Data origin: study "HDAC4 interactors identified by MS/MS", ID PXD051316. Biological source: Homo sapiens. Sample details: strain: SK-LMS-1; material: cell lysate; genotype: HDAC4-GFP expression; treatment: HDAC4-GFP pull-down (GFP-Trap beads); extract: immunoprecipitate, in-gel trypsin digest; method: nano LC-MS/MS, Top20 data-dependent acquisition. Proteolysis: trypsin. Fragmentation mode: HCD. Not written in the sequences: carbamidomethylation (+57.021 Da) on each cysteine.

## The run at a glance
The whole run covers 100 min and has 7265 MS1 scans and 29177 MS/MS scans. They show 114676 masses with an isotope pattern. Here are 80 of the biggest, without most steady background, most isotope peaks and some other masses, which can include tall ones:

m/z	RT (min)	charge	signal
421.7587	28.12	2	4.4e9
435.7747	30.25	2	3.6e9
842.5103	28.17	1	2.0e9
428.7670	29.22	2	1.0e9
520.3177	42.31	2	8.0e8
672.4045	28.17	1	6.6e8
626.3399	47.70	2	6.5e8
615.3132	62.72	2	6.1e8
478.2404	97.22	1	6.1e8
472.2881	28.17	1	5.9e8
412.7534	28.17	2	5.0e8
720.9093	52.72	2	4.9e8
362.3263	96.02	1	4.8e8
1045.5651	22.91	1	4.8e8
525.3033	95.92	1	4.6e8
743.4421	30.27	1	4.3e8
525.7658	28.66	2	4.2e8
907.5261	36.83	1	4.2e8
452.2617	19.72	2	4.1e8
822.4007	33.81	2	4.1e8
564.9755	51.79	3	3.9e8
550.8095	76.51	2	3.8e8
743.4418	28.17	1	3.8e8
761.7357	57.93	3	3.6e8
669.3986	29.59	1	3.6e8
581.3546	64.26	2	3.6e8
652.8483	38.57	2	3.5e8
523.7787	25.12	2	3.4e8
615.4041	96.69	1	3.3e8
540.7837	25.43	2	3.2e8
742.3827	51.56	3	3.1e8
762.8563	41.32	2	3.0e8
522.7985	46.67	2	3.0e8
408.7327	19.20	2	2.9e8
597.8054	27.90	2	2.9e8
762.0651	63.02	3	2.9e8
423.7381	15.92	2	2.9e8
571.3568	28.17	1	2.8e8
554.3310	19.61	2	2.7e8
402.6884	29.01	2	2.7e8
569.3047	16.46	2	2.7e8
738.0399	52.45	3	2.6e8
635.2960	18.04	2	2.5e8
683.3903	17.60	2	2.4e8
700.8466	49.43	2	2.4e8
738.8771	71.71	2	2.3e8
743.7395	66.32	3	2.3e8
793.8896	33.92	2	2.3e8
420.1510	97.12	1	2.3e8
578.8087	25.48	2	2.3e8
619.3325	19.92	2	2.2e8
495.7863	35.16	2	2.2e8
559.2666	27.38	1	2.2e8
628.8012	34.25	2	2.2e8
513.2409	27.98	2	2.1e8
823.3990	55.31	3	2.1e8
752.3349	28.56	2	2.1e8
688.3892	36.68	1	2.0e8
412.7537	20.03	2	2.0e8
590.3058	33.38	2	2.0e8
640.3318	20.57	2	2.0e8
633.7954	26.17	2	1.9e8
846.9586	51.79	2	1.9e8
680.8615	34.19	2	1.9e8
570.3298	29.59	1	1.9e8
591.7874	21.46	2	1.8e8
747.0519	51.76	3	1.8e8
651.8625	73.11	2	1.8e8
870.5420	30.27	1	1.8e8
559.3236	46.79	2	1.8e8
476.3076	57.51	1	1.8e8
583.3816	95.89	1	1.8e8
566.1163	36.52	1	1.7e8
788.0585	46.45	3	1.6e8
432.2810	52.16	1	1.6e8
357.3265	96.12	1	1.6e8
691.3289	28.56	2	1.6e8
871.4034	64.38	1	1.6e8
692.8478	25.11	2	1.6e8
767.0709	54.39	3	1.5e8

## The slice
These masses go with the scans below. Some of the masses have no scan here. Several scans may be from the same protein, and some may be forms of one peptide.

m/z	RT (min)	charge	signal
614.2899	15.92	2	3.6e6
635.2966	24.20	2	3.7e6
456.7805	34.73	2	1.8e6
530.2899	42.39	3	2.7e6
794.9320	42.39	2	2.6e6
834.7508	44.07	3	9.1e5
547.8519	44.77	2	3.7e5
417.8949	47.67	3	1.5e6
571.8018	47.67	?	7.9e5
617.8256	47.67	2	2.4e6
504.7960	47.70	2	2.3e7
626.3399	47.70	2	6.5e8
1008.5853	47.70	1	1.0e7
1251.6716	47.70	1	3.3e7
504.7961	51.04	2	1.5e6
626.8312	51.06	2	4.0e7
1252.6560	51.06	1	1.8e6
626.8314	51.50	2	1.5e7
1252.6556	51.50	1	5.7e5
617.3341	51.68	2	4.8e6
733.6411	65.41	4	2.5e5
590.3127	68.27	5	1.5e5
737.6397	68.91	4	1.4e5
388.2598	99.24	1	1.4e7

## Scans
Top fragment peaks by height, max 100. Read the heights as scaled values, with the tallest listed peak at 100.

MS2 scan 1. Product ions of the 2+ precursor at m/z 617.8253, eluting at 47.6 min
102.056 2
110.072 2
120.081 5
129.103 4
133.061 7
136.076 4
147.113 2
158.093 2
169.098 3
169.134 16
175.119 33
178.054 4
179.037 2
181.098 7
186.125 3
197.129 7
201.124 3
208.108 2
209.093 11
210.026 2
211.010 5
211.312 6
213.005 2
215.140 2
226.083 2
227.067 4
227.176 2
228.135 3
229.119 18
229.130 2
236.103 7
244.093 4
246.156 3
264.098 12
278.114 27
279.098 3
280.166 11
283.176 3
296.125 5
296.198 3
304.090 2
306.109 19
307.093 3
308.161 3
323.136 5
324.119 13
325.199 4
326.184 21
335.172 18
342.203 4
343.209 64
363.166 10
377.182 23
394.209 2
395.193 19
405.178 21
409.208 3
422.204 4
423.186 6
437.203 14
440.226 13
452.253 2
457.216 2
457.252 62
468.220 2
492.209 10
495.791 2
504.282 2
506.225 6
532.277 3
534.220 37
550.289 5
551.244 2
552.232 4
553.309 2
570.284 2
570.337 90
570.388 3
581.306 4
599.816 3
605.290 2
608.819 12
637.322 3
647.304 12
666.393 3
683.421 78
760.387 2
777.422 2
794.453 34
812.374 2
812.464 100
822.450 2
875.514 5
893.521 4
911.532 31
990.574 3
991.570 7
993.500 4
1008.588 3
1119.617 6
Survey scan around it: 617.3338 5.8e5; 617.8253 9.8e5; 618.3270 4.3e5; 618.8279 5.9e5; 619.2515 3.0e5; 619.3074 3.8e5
Top candidate: DQ[Ammonia-loss]PVELLNPAR
Posterior probability: 65%
Next best: anything else [35%]
What each peak is: [(175.119, "y(1)"), (246.156, "y(2)"), (343.209, "y(3)"), (457.252, "y(4)"), (570.337, "y(5)"), (683.421, "y(6)"), (812.464, "y(7)"), (911.532, "y(8)"), (1008.588, "y(9)"), (1119.617, "y(10)"), (227.067, "b(2)"), (324.119, "b(3)"), (423.186, "b(4)"), (552.232, "b(5)"), (158.093, "y(1)-17"), (229.130, "y(2)-17"), (325.199, "y(3)-18"), (326.184, "y(3)-17"), (440.226, "y(4)-17"), (553.309, "y(5)-17"), (666.393, "y(6)-17"), (794.453, "y(7)-18"), (893.521, "y(8)-18"), (990.574, "y(9)-18"), (495.791, "y(9)-18^2+"), (306.109, "b(3)-18"), (307.093, "b(3)-17"), (405.178, "b(4)-18"), (534.220, "b(5)-18"), (647.304, "b(6)-18"), (760.387, "b(7)-18"), (296.125, "a(3)"), (395.193, "a(4)"), (608.819, "parent-18^2+"), (169.098, "int PA"), (169.134, "int PV-28"), (181.098, "int Q[Ammonia-loss]P-28"), (197.129, "int PV"), (201.124, "int VE-28"), (209.093, "int Q[Ammonia-loss]P"), (227.176, "int LL"), (228.135, "int LN"), (229.119, "int VE"), (308.161, "int Q[Ammonia-loss]PV"), (342.203, "int VEL"), (437.203, "int Q[Ammonia-loss]PVE"), (102.056, "E immonium")]

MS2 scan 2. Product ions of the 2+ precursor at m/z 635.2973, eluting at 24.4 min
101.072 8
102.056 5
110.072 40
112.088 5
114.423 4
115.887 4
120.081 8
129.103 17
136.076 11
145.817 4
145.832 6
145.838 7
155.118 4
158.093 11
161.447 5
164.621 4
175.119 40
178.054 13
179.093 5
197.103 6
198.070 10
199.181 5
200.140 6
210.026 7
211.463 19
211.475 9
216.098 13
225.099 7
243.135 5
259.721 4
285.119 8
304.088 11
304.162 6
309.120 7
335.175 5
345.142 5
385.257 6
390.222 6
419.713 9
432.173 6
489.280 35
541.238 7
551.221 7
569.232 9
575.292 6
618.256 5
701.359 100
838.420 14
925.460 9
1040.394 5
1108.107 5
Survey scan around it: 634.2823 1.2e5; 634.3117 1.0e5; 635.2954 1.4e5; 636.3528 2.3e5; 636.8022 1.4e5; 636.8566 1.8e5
Top candidate: [Acetyl]-SSQSHPDGLSGR
Posterior probability: 90%
What each peak is: [(175.119, "y(1)"), (489.280, "y(5)"), (701.359, "y(7)"), (838.420, "y(8)"), (419.713, "y(8)^2+"), (925.460, "y(9)"), (345.142, "b(3)"), (432.173, "b(4)"), (569.232, "b(5)"), (158.093, "y(1)-17"), (551.221, "b(5)-18"), (102.056, "a(1)"), (541.238, "a(5)"), (197.103, "int SH-28"), (216.098, "int SQ"), (225.099, "int SH"), (101.072, "Q immonium"), (110.072, "H immonium"), (112.088, "R-17 immonium")]

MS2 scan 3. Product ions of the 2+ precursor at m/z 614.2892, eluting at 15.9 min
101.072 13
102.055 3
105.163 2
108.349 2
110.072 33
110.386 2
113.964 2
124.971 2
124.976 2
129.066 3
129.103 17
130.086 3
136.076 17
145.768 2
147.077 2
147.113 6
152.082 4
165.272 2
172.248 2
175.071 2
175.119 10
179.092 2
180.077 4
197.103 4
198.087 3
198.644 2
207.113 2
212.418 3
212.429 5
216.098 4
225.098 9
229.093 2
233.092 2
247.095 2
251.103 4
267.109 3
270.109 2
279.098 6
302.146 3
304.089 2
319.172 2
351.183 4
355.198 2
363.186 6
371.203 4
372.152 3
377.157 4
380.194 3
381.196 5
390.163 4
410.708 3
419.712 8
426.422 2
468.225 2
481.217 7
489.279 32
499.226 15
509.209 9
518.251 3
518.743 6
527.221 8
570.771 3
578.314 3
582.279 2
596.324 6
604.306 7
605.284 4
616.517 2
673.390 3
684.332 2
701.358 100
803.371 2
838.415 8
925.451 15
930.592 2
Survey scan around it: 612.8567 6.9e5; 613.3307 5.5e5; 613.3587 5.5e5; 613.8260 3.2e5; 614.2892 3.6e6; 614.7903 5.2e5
Compared with scan 2, this peptide measures about 42.02 Da lighter. Recurring here: that scan's y(1), y(5), y(7), y(8), y(8)^2+ and y(9). Moved by the same mass: that scan's b(4) to 390.163, b(5) to 527.221.
Top candidate: SSQSHPDGLSGR
Posterior probability: 99%
What each peak is: [(175.119, "y(1)"), (319.172, "y(3)"), (489.279, "y(5)"), (604.306, "y(6)"), (701.358, "y(7)"), (351.183, "y(7)^2+"), (838.415, "y(8)"), (419.712, "y(8)^2+"), (925.451, "y(9)"), (570.771, "y(11)^2+"), (175.071, "b(2)"), (390.163, "b(4)"), (527.221, "b(5)"), (302.146, "y(3)-17"), (684.332, "y(7)-17"), (410.708, "y(8)-18^2+"), (518.251, "y(10)-18^2+"), (518.743, "y(10)-17^2+"), (372.152, "b(4)-18"), (509.209, "b(5)-18"), (147.077, "a(2)"), (499.226, "a(5)"), (605.284, "parent-18^2+"), (197.103, "int SH-28"), (198.087, "int SQ-18"), (216.098, "int SQ"), (225.098, "int SH"), (270.109, "int PDG"), (101.072, "Q immonium"), (110.072, "H immonium")]

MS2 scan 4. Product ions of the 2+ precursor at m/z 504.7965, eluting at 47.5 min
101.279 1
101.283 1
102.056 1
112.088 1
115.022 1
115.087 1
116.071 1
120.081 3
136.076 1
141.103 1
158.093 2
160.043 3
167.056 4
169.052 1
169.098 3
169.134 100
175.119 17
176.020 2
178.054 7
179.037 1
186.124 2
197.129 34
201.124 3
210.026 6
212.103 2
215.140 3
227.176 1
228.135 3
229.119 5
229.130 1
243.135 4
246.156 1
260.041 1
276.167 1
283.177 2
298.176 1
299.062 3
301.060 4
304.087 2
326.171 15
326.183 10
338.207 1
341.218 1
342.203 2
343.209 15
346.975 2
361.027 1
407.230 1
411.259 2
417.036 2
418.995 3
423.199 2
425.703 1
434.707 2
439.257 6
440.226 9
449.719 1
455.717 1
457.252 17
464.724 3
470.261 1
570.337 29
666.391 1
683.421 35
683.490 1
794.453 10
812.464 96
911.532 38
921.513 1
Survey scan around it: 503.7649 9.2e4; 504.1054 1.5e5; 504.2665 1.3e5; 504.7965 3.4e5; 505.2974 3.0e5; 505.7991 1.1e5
Top candidate: PVELLNPAR
Posterior probability: 99%
What each peak is: [(175.119, "y(1)"), (246.156, "y(2)"), (343.209, "y(3)"), (457.252, "y(4)"), (229.130, "y(4)^2+"), (570.337, "y(5)"), (683.421, "y(6)"), (812.464, "y(7)"), (911.532, "y(8)"), (197.129, "b(2)"), (326.171, "b(3)"), (439.257, "b(4)"), (158.093, "y(1)-17"), (326.183, "y(3)-17"), (440.226, "y(4)-17"), (794.453, "y(7)-18"), (169.134, "a(2)"), (298.176, "a(3)"), (411.259, "a(4)"), (141.103, "int PA-28"), (169.098, "int PA"), (201.124, "int VE-28"), (212.103, "int NP"), (215.140, "int EL-28"), (227.176, "int LL"), (228.135, "int LN"), (229.119, "int VE"), (243.135, "int EL"), (341.218, "int LLN"), (342.203, "int VEL"), (470.261, "int ELLN"), (102.056, "E immonium"), (112.088, "R-17 immonium")]

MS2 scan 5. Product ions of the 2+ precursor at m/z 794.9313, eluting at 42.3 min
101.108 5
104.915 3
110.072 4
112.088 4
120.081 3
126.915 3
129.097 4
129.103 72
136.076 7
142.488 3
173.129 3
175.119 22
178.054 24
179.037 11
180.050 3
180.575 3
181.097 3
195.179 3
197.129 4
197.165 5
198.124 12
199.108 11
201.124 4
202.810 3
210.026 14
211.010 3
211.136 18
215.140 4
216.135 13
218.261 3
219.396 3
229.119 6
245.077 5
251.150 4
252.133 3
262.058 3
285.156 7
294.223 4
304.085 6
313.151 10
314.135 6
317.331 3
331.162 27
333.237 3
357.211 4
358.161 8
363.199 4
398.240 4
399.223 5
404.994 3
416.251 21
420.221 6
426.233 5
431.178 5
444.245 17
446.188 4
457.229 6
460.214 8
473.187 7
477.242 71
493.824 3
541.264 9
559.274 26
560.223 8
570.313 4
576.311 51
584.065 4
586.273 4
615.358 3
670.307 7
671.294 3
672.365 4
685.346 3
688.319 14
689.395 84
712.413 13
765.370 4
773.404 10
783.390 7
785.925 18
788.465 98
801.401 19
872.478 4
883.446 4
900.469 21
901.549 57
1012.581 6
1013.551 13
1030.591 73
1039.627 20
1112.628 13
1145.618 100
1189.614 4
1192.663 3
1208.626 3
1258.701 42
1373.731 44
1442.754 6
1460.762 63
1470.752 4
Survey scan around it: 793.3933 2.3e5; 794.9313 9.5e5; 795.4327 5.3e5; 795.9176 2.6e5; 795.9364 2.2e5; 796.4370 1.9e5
Top candidate: KSDIDEIVLVGGSTR
Posterior probability: 99%
What each peak is: [(175.119, "y(1)"), (363.199, "y(3)"), (420.221, "y(4)"), (477.242, "y(5)"), (576.311, "y(6)"), (689.395, "y(7)"), (788.465, "y(8)"), (901.549, "y(9)"), (1030.591, "y(10)"), (1145.618, "y(11)"), (1258.701, "y(12)"), (1373.731, "y(13)"), (1460.762, "y(14)"), (216.135, "b(2)"), (331.162, "b(3)"), (444.245, "b(4)"), (559.274, "b(5)"), (688.319, "b(6)"), (801.401, "b(7)"), (900.469, "b(8)"), (1013.551, "b(9)"), (1112.628, "b(10)"), (460.214, "y(5)-17"), (672.365, "y(7)-17"), (1012.581, "y(10)-18"), (1442.754, "y(14)-18"), (198.124, "b(2)-18"), (199.108, "b(2)-17"), (313.151, "b(3)-18"), (314.135, "b(3)-17"), (426.233, "b(4)-18"), (541.264, "b(5)-18"), (670.307, "b(6)-18"), (671.294, "b(6)-17"), (783.390, "b(7)-18"), (883.446, "b(8)-17"), (101.108, "a(1)"), (416.251, "a(4)"), (773.404, "a(7)"), (872.478, "a(8)"), (785.925, "parent-18^2+"), (201.124, "int DI-28"), (229.119, "int DI"), (245.077, "int DE"), (358.161, "int IDE"), (431.178, "int SDID"), (457.229, "int DEIV"), (473.187, "int DIDE"), (112.088, "R-17 immonium")]

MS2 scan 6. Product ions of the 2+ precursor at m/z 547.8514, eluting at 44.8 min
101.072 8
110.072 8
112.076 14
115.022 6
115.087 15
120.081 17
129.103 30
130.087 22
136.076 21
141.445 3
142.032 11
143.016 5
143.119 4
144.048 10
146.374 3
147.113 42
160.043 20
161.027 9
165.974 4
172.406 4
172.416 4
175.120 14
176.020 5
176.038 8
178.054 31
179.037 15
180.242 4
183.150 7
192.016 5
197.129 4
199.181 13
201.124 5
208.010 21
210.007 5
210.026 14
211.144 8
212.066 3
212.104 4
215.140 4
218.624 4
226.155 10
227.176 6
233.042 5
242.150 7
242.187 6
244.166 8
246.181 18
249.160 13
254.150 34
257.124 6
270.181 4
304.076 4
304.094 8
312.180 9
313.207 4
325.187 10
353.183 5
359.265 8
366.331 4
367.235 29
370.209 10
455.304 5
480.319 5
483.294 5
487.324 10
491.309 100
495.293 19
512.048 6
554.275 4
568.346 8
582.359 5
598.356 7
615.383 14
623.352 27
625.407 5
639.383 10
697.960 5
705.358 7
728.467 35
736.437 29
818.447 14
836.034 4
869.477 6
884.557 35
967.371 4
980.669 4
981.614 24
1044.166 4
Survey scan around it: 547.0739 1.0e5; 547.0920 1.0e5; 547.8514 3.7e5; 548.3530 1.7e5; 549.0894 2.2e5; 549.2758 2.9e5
Top candidate: IPK[Formyl]IQQLVK
Posterior probability: 90%
What each peak is: [(147.113, "y(1)"), (246.181, "y(2)"), (359.265, "y(3)"), (487.324, "y(4)"), (244.166, "y(4)^2+"), (615.383, "y(5)"), (728.467, "y(6)"), (884.557, "y(7)"), (981.614, "y(8)"), (491.309, "y(8)^2+"), (211.144, "b(2)"), (367.235, "b(3)"), (480.319, "b(4)"), (736.437, "b(6)"), (129.103, "y(1)-18"), (130.087, "y(1)-17"), (598.356, "y(5)-17"), (183.150, "a(2)"), (370.209, "int IQQ"), (483.294, "int IQQL"), (495.293, "int PK[Formyl]IQ"), (623.352, "int PK[Formyl]IQQ"), (101.072, "Q immonium")]

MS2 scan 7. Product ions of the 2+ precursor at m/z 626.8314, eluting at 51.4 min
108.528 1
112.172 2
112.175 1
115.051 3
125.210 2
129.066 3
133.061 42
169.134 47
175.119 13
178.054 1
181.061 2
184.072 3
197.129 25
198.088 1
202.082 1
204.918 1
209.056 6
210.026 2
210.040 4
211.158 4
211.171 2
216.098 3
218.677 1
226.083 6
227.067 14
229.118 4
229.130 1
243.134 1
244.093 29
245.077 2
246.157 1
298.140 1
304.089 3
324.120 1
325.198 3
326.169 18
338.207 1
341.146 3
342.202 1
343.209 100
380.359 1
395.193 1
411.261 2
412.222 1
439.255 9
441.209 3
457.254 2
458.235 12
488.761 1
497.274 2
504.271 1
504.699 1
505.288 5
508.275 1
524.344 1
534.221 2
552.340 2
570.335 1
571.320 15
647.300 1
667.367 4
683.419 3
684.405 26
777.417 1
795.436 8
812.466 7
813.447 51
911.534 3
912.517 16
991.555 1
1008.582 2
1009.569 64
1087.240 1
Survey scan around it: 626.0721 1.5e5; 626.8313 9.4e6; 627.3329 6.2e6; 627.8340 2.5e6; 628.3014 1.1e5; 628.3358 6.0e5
Relative to scan 4, this peptide measures about 244.07 Da heavier. The peaks in common include scan 4's y(1), y(2) and y(3).
Top candidate: DQPVELLN[Deamidated]PAR
Posterior probability: 99%
What each peak is: [(175.119, "y(1)"), (246.157, "y(2)"), (343.209, "y(3)"), (458.235, "y(4)"), (571.320, "y(5)"), (684.405, "y(6)"), (813.447, "y(7)"), (912.517, "y(8)"), (1009.569, "y(9)"), (505.288, "y(9)^2+"), (244.093, "b(2)"), (341.146, "b(3)"), (229.130, "y(2)-17"), (325.198, "y(3)-18"), (441.209, "y(4)-17"), (991.555, "y(9)-18"), (226.083, "b(2)-18"), (227.067, "b(2)-17"), (324.120, "b(3)-17"), (777.417, "b(7)-18"), (216.098, "a(2)"), (169.134, "int PV-28"), (197.129, "int PV"), (229.118, "int VE"), (243.134, "int EL"), (326.169, "int PVE"), (342.202, "int VEL"), (439.255, "int PVEL"), (552.340, "int PVELL"), (667.367, "int PVELLN[Deamidated]")]

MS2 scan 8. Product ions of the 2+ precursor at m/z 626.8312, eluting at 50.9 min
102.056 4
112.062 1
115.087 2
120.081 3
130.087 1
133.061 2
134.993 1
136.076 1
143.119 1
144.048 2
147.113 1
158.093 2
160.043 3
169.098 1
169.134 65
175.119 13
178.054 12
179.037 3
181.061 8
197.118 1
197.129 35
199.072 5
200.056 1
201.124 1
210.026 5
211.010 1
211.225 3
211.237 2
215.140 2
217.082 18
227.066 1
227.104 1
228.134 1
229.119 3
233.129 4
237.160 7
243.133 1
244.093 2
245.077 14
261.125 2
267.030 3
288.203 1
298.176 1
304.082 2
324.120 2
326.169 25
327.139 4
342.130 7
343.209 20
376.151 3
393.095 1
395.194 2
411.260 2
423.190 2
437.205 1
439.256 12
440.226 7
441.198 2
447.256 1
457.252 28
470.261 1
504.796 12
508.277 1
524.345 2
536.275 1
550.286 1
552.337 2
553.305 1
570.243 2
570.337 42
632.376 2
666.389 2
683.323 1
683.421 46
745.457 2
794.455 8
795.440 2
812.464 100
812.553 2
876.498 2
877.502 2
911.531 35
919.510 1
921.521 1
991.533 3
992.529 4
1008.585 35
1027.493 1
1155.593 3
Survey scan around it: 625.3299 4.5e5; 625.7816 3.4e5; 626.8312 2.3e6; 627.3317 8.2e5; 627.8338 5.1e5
Against scan 4, the neutral mass is about 244.07 Da heavier. The peaks in common include that scan's y(1), y(3), y(4), y(5), y(6), y(7) and y(8). Shifted by that mass: scan 4's b(2) to 441.198 (b(4) here), b(3) to 570.243 (b(5) here), b(4) to 683.323 (b(6) here).
Top candidate: DQ[Deamidated]PVELLNPAR
Posterior probability: 98%
What each peak is: [(175.119, "y(1)"), (343.209, "y(3)"), (457.252, "y(4)"), (570.337, "y(5)"), (683.421, "y(6)"), (812.464, "y(7)"), (911.531, "y(8)"), (1008.585, "y(9)"), (504.796, "y(9)^2+"), (245.077, "b(2)"), (342.130, "b(3)"), (441.198, "b(4)"), (570.243, "b(5)"), (683.323, "b(6)"), (158.093, "y(1)-17"), (440.226, "y(4)-17"), (553.305, "y(5)-17"), (666.389, "y(6)-17"), (794.455, "y(7)-18"), (795.440, "y(7)-17"), (227.066, "b(2)-18"), (324.120, "b(3)-18"), (423.190, "b(4)-18"), (217.082, "a(2)"), (169.098, "int PA"), (169.134, "int PV-28"), (197.129, "int PV"), (201.124, "int VE-28"), (215.140, "int EL-28"), (227.104, "int Q[Deamidated]P"), (228.134, "int LN"), (229.119, "int VE"), (243.133, "int EL"), (326.169, "int Q[Deamidated]PV"), (439.256, "int PVEL"), (470.261, "int ELLN"), (552.337, "int PVELL"), (102.056, "E immonium")]

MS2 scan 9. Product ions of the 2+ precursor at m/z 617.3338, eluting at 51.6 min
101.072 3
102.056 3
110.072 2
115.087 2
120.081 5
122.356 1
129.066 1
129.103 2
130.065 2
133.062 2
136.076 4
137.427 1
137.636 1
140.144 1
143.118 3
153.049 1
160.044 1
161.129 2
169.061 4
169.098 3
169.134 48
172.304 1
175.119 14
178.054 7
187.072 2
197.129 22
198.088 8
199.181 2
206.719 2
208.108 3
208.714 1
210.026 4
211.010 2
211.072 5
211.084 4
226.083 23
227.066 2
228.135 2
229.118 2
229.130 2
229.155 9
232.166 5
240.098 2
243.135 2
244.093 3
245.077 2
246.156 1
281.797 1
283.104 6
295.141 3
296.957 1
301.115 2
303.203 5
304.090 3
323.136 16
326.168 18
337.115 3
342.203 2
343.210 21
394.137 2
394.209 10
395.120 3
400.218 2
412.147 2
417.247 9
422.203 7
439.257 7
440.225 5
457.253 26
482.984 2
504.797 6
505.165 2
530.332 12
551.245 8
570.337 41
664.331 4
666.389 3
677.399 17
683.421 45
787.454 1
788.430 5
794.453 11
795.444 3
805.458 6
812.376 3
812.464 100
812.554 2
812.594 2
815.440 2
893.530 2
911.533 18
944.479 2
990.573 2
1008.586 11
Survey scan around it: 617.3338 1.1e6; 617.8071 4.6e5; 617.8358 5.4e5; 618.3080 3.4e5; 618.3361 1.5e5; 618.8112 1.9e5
Compared with scan 8, this peptide measures about 18.99 Da lighter. The peaks in common include scan 8's y(3), y(4), y(5), y(6), y(7), y(8), y(9) and y(9)^2+. Moved by the same mass: scan 8's b(2) to 226.083, b(3) to 323.136, b(4) to 422.203, b(5) to 551.245, b(6) to 664.331.
Top candidate: D[Dehydrated]QPVELLNPAR
Posterior probability: 90%
What each peak is: [(175.119, "y(1)"), (246.156, "y(2)"), (343.210, "y(3)"), (457.253, "y(4)"), (570.337, "y(5)"), (683.421, "y(6)"), (812.464, "y(7)"), (911.533, "y(8)"), (1008.586, "y(9)"), (504.797, "y(9)^2+"), (226.083, "b(2)"), (323.136, "b(3)"), (422.203, "b(4)"), (551.245, "b(5)"), (664.331, "b(6)"), (229.130, "y(2)-17"), (440.225, "y(4)-17"), (666.389, "y(6)-17"), (794.453, "y(7)-18"), (795.444, "y(7)-17"), (893.530, "y(8)-18"), (990.573, "y(9)-18"), (198.088, "a(2)"), (295.141, "a(3)"), (394.209, "a(4)"), (169.098, "int PA"), (169.134, "int PV-28"), (197.129, "int PV"), (228.135, "int LN"), (229.118, "int VE"), (243.135, "int EL"), (342.203, "int VEL"), (439.257, "int PVEL"), (101.072, "Q immonium"), (102.056, "E immonium")]

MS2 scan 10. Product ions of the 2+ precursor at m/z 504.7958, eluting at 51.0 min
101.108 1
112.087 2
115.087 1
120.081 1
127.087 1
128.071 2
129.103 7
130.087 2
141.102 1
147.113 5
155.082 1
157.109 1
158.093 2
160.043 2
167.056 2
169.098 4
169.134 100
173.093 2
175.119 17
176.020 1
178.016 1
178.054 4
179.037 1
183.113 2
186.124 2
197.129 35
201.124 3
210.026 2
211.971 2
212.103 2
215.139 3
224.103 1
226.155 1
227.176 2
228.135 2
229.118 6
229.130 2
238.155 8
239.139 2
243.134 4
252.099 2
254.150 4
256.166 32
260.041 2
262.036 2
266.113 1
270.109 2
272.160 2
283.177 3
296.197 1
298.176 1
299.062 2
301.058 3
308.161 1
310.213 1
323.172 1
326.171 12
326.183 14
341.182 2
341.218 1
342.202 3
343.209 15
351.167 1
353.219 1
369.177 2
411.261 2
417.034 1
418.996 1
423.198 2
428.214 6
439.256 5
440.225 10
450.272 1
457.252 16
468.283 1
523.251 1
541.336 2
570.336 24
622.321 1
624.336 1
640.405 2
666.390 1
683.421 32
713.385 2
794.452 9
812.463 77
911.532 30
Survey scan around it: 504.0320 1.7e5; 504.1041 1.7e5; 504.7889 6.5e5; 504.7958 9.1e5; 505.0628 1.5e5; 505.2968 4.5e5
Same precursor as scan 4, but 3 min later. The peaks in common include that scan's y(1), y(3), y(4), y(4)^2+, y(5), y(6), y(7) and y(8).
Top candidate: PVELLNPAR
Posterior probability: 99%
What each peak is: [(175.119, "y(1)"), (343.209, "y(3)"), (457.252, "y(4)"), (229.130, "y(4)^2+"), (570.336, "y(5)"), (683.421, "y(6)"), (812.463, "y(7)"), (911.532, "y(8)"), (197.129, "b(2)"), (326.171, "b(3)"), (439.256, "b(4)"), (157.109, "y(1)-18"), (158.093, "y(1)-17"), (326.183, "y(3)-17"), (440.225, "y(4)-17"), (794.452, "y(7)-18"), (308.161, "b(3)-18"), (169.134, "a(2)"), (298.176, "a(3)"), (411.261, "a(4)"), (141.102, "int PA-28"), (169.098, "int PA"), (201.124, "int VE-28"), (212.103, "int NP"), (215.139, "int EL-28"), (227.176, "int LL"), (228.135, "int LN"), (229.118, "int VE"), (243.134, "int EL"), (341.218, "int LLN"), (342.202, "int VEL"), (112.087, "R-17 immonium")]

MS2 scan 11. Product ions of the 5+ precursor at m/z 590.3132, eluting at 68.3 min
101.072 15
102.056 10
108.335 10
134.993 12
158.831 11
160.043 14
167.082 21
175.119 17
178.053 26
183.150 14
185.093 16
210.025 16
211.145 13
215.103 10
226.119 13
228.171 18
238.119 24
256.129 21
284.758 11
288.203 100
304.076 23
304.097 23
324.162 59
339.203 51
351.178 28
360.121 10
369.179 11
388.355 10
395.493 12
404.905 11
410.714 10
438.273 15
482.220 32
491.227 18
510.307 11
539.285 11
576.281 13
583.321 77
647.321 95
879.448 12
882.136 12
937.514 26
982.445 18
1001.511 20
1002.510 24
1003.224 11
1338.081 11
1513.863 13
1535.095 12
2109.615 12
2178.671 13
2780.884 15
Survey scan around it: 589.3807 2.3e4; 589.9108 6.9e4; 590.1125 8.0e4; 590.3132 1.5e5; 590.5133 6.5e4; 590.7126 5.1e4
Top candidate: VNHMPSTVDVATALPLQVAPSAVPM[Oxidation]DLR isolated at M+2
Posterior probability: 90%
What each peak is: [(175.119, "y(1)"), (288.203, "y(2)"), (647.321, "y(5)"), (324.162, "y(5)^2+"), (1001.511, "y(9)"), (351.178, "b(3)"), (482.220, "b(4)"), (491.227, "b(9)^2+"), (576.281, "b(11)^2+"), (583.321, "y(5)-64"), (937.514, "y(9)-64"), (879.448, "b(17)-17^2+"), (238.119, "int APS-18"), (256.129, "int APS"), (339.203, "int PLQ"), (360.121, "int PM[Oxidation]D"), (438.273, "int PLQV"), (101.072, "Q immonium"), (1002.510, "y(9) isotope")]

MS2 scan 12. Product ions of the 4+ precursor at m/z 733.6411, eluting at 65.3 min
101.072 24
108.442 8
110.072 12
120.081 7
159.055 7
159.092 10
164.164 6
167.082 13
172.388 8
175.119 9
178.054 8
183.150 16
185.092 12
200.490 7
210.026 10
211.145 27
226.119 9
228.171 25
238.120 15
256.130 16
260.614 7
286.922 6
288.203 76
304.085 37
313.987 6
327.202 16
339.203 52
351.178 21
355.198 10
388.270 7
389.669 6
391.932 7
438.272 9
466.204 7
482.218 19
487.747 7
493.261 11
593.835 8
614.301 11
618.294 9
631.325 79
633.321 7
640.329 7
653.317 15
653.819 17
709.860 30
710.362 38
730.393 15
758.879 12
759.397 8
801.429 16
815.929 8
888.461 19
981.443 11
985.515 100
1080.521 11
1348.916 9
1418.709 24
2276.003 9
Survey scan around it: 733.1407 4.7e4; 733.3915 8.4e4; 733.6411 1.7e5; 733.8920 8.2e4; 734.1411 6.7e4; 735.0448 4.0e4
Top candidate: VNHMPSTVDVATALPLQVAPSAVPMDLR isolated at M+2
Posterior probability: 90%
What each peak is: [(175.119, "y(1)"), (288.203, "y(2)"), (631.325, "y(5)"), (730.393, "y(6)"), (801.429, "y(7)"), (888.461, "y(8)"), (985.515, "y(9)"), (493.261, "y(9)^2+"), (351.178, "b(3)"), (482.218, "b(4)"), (981.443, "b(9)"), (1080.521, "b(10)"), (614.301, "y(5)-17"), (618.294, "b(12)-17^2+"), (653.317, "b(13)-18^2+"), (1418.709, "b(14)-18"), (709.860, "b(14)-18^2+"), (758.879, "b(15)-17^2+"), (167.082, "int PS-18"), (183.150, "int LP-28"), (185.092, "int PS"), (211.145, "int LP"), (238.120, "int APS-18"), (256.130, "int APS"), (339.203, "int PLQ"), (355.198, "int VAPS"), (438.272, "int PLQV"), (101.072, "Q immonium"), (110.072, "H immonium"), (653.819, "b(13)-18^2+ isotope"), (710.362, "b(14)-18^2+ isotope")]

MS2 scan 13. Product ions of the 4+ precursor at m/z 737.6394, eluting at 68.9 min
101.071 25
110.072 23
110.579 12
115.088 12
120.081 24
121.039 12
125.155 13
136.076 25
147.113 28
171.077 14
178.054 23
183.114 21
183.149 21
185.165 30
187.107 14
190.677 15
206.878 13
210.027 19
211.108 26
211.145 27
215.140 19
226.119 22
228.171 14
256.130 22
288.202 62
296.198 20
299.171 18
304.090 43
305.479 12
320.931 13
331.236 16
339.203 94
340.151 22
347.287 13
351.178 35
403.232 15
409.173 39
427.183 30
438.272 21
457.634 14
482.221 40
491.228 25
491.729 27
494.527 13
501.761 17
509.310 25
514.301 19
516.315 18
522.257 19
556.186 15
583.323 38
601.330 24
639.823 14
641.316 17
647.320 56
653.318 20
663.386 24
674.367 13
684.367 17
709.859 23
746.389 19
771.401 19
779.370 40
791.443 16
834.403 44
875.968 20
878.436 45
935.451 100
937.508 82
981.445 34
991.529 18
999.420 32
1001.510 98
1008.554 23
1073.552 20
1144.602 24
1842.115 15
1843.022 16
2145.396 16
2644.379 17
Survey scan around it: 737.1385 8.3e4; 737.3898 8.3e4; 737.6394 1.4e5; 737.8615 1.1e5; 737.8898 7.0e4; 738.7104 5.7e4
Top candidate: VNHMPSTVDVATALPLQVAPSAVPM[Oxidation]DLR isolated at M+2
Posterior probability: 85%
Next best: anything else [15%]
What each peak is: [(288.202, "y(2)"), (403.232, "y(3)"), (647.320, "y(5)"), (746.389, "y(6)"), (1001.510, "y(9)"), (351.178, "b(3)"), (482.221, "b(4)"), (981.445, "b(9)"), (491.228, "b(9)^2+"), (937.508, "b(18)^2+"), (583.323, "y(5)-64"), (1008.554, "y(10)-64"), (653.318, "b(13)-18^2+"), (709.859, "b(14)-18^2+"), (256.130, "int APS"), (299.171, "int QVA"), (339.203, "int PLQ"), (438.272, "int PLQV"), (509.310, "int PLQVA"), (101.071, "Q immonium"), (110.072, "H immonium"), (491.729, "b(9)^2+ isotope")]

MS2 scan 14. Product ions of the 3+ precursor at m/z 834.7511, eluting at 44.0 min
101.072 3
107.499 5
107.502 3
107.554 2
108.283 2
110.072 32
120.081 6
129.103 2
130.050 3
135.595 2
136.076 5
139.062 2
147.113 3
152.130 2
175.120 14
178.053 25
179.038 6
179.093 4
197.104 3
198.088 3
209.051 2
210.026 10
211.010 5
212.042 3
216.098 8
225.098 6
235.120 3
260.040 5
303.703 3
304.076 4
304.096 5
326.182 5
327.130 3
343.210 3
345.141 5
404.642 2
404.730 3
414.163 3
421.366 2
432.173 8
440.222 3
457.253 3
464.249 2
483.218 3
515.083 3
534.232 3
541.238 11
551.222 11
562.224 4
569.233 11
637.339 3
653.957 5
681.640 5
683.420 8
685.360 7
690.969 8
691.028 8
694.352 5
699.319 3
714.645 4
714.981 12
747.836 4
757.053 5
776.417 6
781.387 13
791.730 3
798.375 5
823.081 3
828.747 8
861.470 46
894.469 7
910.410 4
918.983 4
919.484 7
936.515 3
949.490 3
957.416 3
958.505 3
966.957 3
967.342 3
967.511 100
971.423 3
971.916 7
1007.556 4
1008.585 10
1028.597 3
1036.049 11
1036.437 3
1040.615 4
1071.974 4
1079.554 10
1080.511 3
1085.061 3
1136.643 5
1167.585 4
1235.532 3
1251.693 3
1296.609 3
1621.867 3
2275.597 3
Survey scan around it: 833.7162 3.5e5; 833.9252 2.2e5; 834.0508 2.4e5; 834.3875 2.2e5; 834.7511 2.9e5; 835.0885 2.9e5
Against scan 2, this peptide measures about 1232.65 Da heavier. The peaks in common include that scan's b(3), b(4), b(5) and y(1). Shifted by that mass, divided by the ion's charge: that scan's y(8)^2+ to 1036.049 (y(19)^2+ here).
Top candidate: [Acetyl]-SSQSHPDGLSGRDQPVELLNPAR
Posterior probability: 99%
What each peak is: [(175.120, "y(1)"), (343.210, "y(3)"), (457.253, "y(4)"), (683.420, "y(6)"), (1008.585, "y(9)"), (1136.643, "y(10)"), (776.417, "y(14)^2+"), (861.470, "y(16)^2+"), (918.983, "y(17)^2+"), (967.511, "y(18)^2+"), (1036.049, "y(19)^2+"), (1079.554, "y(20)^2+"), (130.050, "b(1)"), (345.141, "b(3)"), (432.173, "b(4)"), (569.233, "b(5)"), (747.836, "b(14)^2+"), (910.410, "b(17)^2+"), (966.957, "b(18)^2+"), (1080.511, "b(20)^2+"), (326.182, "y(3)-17"), (440.222, "y(4)-17"), (958.505, "y(18)-18^2+"), (327.130, "b(3)-18"), (414.163, "b(4)-18"), (551.222, "b(5)-18"), (541.238, "a(5)"), (828.747, "parent-18^3+"), (197.104, "int SH-28"), (198.088, "int SQ-18"), (216.098, "int SQ"), (225.098, "int SH"), (235.120, "int HP"), (101.072, "Q immonium"), (110.072, "H immonium"), (919.484, "y(17)^2+ isotope")]

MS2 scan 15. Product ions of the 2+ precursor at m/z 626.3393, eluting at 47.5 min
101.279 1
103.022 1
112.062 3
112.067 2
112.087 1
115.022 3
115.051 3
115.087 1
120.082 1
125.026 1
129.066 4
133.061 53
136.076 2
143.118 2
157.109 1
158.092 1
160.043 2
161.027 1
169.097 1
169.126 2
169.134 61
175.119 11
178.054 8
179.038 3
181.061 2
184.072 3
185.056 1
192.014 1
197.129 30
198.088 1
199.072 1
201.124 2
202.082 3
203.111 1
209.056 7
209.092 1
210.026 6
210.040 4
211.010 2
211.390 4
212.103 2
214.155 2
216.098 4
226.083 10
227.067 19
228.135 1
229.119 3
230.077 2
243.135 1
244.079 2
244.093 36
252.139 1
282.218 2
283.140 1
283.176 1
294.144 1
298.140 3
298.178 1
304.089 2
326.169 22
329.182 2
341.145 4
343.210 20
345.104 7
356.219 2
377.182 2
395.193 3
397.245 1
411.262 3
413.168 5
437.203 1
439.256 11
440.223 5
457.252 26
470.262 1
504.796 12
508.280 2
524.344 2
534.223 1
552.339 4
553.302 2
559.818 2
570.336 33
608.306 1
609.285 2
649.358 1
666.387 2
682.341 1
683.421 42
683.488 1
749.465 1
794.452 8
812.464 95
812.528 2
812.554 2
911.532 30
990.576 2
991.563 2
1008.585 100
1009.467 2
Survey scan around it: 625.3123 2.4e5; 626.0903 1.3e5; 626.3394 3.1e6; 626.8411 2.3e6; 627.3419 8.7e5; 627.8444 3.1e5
Against scan 8, this peptide measures about 0.98 Da lighter. Recurring here: that scan's y(3), y(4), y(5), y(6), y(7), y(8), y(9) and y(9)^2+. Moved by the same mass: scan 8's b(2) to 244.093, b(3) to 341.145, b(6) to 682.341.
Top candidate: DQPVELLNPAR
Posterior probability: 99%
What each peak is: [(175.119, "y(1)"), (343.210, "y(3)"), (457.252, "y(4)"), (570.336, "y(5)"), (683.421, "y(6)"), (812.464, "y(7)"), (911.532, "y(8)"), (1008.585, "y(9)"), (504.796, "y(9)^2+"), (244.093, "b(2)"), (341.145, "b(3)"), (682.341, "b(6)"), (157.109, "y(1)-18"), (158.092, "y(1)-17"), (440.223, "y(4)-17"), (794.452, "y(7)-18"), (990.576, "y(9)-18"), (991.563, "y(9)-17"), (559.818, "y(10)-18^2+"), (226.083, "b(2)-18"), (227.067, "b(2)-17"), (216.098, "a(2)"), (169.097, "int PA"), (169.134, "int PV-28"), (197.129, "int PV"), (201.124, "int VE-28"), (212.103, "int NP"), (228.135, "int LN"), (229.119, "int VE"), (243.135, "int EL"), (283.140, "int NPA"), (326.169, "int PVE"), (356.219, "int ELL"), (439.256, "int PVEL"), (470.262, "int ELLN"), (552.339, "int PVELL"), (666.387, "int PVELLN"), (112.087, "R-17 immonium")]

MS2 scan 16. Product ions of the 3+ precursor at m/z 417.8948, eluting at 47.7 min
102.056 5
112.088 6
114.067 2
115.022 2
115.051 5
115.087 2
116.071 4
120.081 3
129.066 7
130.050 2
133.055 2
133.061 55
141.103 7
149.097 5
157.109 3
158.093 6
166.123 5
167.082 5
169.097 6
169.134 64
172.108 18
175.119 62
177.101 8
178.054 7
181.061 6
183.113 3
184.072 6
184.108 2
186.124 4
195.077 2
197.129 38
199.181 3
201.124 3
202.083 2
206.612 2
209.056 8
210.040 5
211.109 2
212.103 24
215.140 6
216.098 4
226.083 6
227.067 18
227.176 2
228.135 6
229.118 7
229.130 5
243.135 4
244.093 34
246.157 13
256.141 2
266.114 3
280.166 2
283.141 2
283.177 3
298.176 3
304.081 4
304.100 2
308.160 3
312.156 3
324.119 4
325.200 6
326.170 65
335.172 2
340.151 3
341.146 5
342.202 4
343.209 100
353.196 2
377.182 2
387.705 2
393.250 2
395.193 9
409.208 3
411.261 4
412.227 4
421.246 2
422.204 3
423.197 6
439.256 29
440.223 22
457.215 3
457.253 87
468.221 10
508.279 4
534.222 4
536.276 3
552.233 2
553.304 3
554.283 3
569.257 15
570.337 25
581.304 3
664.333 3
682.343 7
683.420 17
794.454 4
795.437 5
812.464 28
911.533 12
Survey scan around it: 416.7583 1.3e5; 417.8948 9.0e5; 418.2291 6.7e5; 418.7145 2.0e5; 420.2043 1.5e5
Same neutral mass as scan 15, at another charge and at about the same time. The peaks in common include scan 15's b(6), y(1), y(3), y(4), y(5), y(6), y(7) and y(8).
Top candidate: DQPVELLNPAR
Posterior probability: 99%
What each peak is: [(175.119, "y(1)"), (246.157, "y(2)"), (343.209, "y(3)"), (172.108, "y(3)^2+"), (457.253, "y(4)"), (229.130, "y(4)^2+"), (570.337, "y(5)"), (683.420, "y(6)"), (812.464, "y(7)"), (911.533, "y(8)"), (244.093, "b(2)"), (341.146, "b(3)"), (569.257, "b(5)"), (682.343, "b(6)"), (157.109, "y(1)-18"), (158.093, "y(1)-17"), (325.200, "y(3)-18"), (440.223, "y(4)-17"), (794.454, "y(7)-18"), (226.083, "b(2)-18"), (227.067, "b(2)-17"), (324.119, "b(3)-17"), (422.204, "b(4)-18"), (552.233, "b(5)-17"), (664.333, "b(6)-18"), (216.098, "a(2)"), (141.103, "int PA-28"), (169.097, "int PA"), (169.134, "int PV-28"), (184.108, "int NP-28"), (197.129, "int PV"), (199.181, "int LL-28"), (201.124, "int VE-28"), (211.109, "int VE-18"), (212.103, "int NP"), (215.140, "int EL-28"), (227.176, "int LL"), (228.135, "int LN"), (229.118, "int VE"), (243.135, "int EL"), (283.141, "int NPA"), (308.160, "int PVE-18"), (326.170, "int PVE"), (342.202, "int VEL"), (439.256, "int PVEL"), (102.056, "E immonium"), (112.088, "R-17 immonium")]

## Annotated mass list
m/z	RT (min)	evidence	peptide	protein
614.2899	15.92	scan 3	SSQSHPDGLSGR	HDAC4
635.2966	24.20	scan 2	[Acetyl]-SSQSHPDGLSGR	HDAC4
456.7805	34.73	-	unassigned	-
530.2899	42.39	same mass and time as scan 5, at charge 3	KSDIDEIVLVGGSTR	HSPA5
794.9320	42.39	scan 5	KSDIDEIVLVGGSTR	HSPA5
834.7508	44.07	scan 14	[Acetyl]-SSQSHPDGLSGRDQPVELLNPAR	HDAC4
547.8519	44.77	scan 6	IPK[Formyl]IQQLVK	HSPA5
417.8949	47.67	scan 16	DQPVELLNPAR	HDAC4
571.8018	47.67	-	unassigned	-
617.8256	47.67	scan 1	DQ[Ammonia-loss]PVELLNPAR (uncertain)	HDAC4, if the peptide is right
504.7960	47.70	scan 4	PVELLNPAR	HDAC4
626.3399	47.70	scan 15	DQPVELLNPAR	HDAC4
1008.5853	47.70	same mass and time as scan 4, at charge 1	PVELLNPAR	HDAC4
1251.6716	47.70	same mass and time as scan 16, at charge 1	DQPVELLNPAR	HDAC4
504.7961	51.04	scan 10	PVELLNPAR	HDAC4
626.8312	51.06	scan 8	DQ[Deamidated]PVELLNPAR	HDAC4
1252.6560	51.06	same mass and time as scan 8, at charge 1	DQ[Deamidated]PVELLNPAR	HDAC4
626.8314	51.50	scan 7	DQPVELLN[Deamidated]PAR	HDAC4
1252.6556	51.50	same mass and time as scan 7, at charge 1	DQPVELLN[Deamidated]PAR	HDAC4
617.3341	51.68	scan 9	D[Dehydrated]QPVELLNPAR	HDAC4
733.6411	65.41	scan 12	VNHMPSTVDVATALPLQVAPSAVPMDLR isolated at M+2	HDAC4
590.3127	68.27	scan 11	VNHMPSTVDVATALPLQVAPSAVPM[Oxidation]DLR isolated at M+2	HDAC4
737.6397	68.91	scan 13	VNHMPSTVDVATALPLQVAPSAVPM[Oxidation]DLR isolated at M+2	HDAC4
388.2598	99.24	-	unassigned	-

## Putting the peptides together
- Scans 2, 3, 4, 7, 8, 9, 10, 11, 12, 13, 14, 15 and 16: 5 peptides of Histone deacetylase 4 (HDAC4, P56524). These scans cover residues 2-52 of its 1084 residues. Scan 1 may belong here too.
- Scans 5 and 6: 2 peptides of Endoplasmic reticulum chaperone BiP (HSPA5, P11021). These scans cover residues 353-376 of its 654 residues.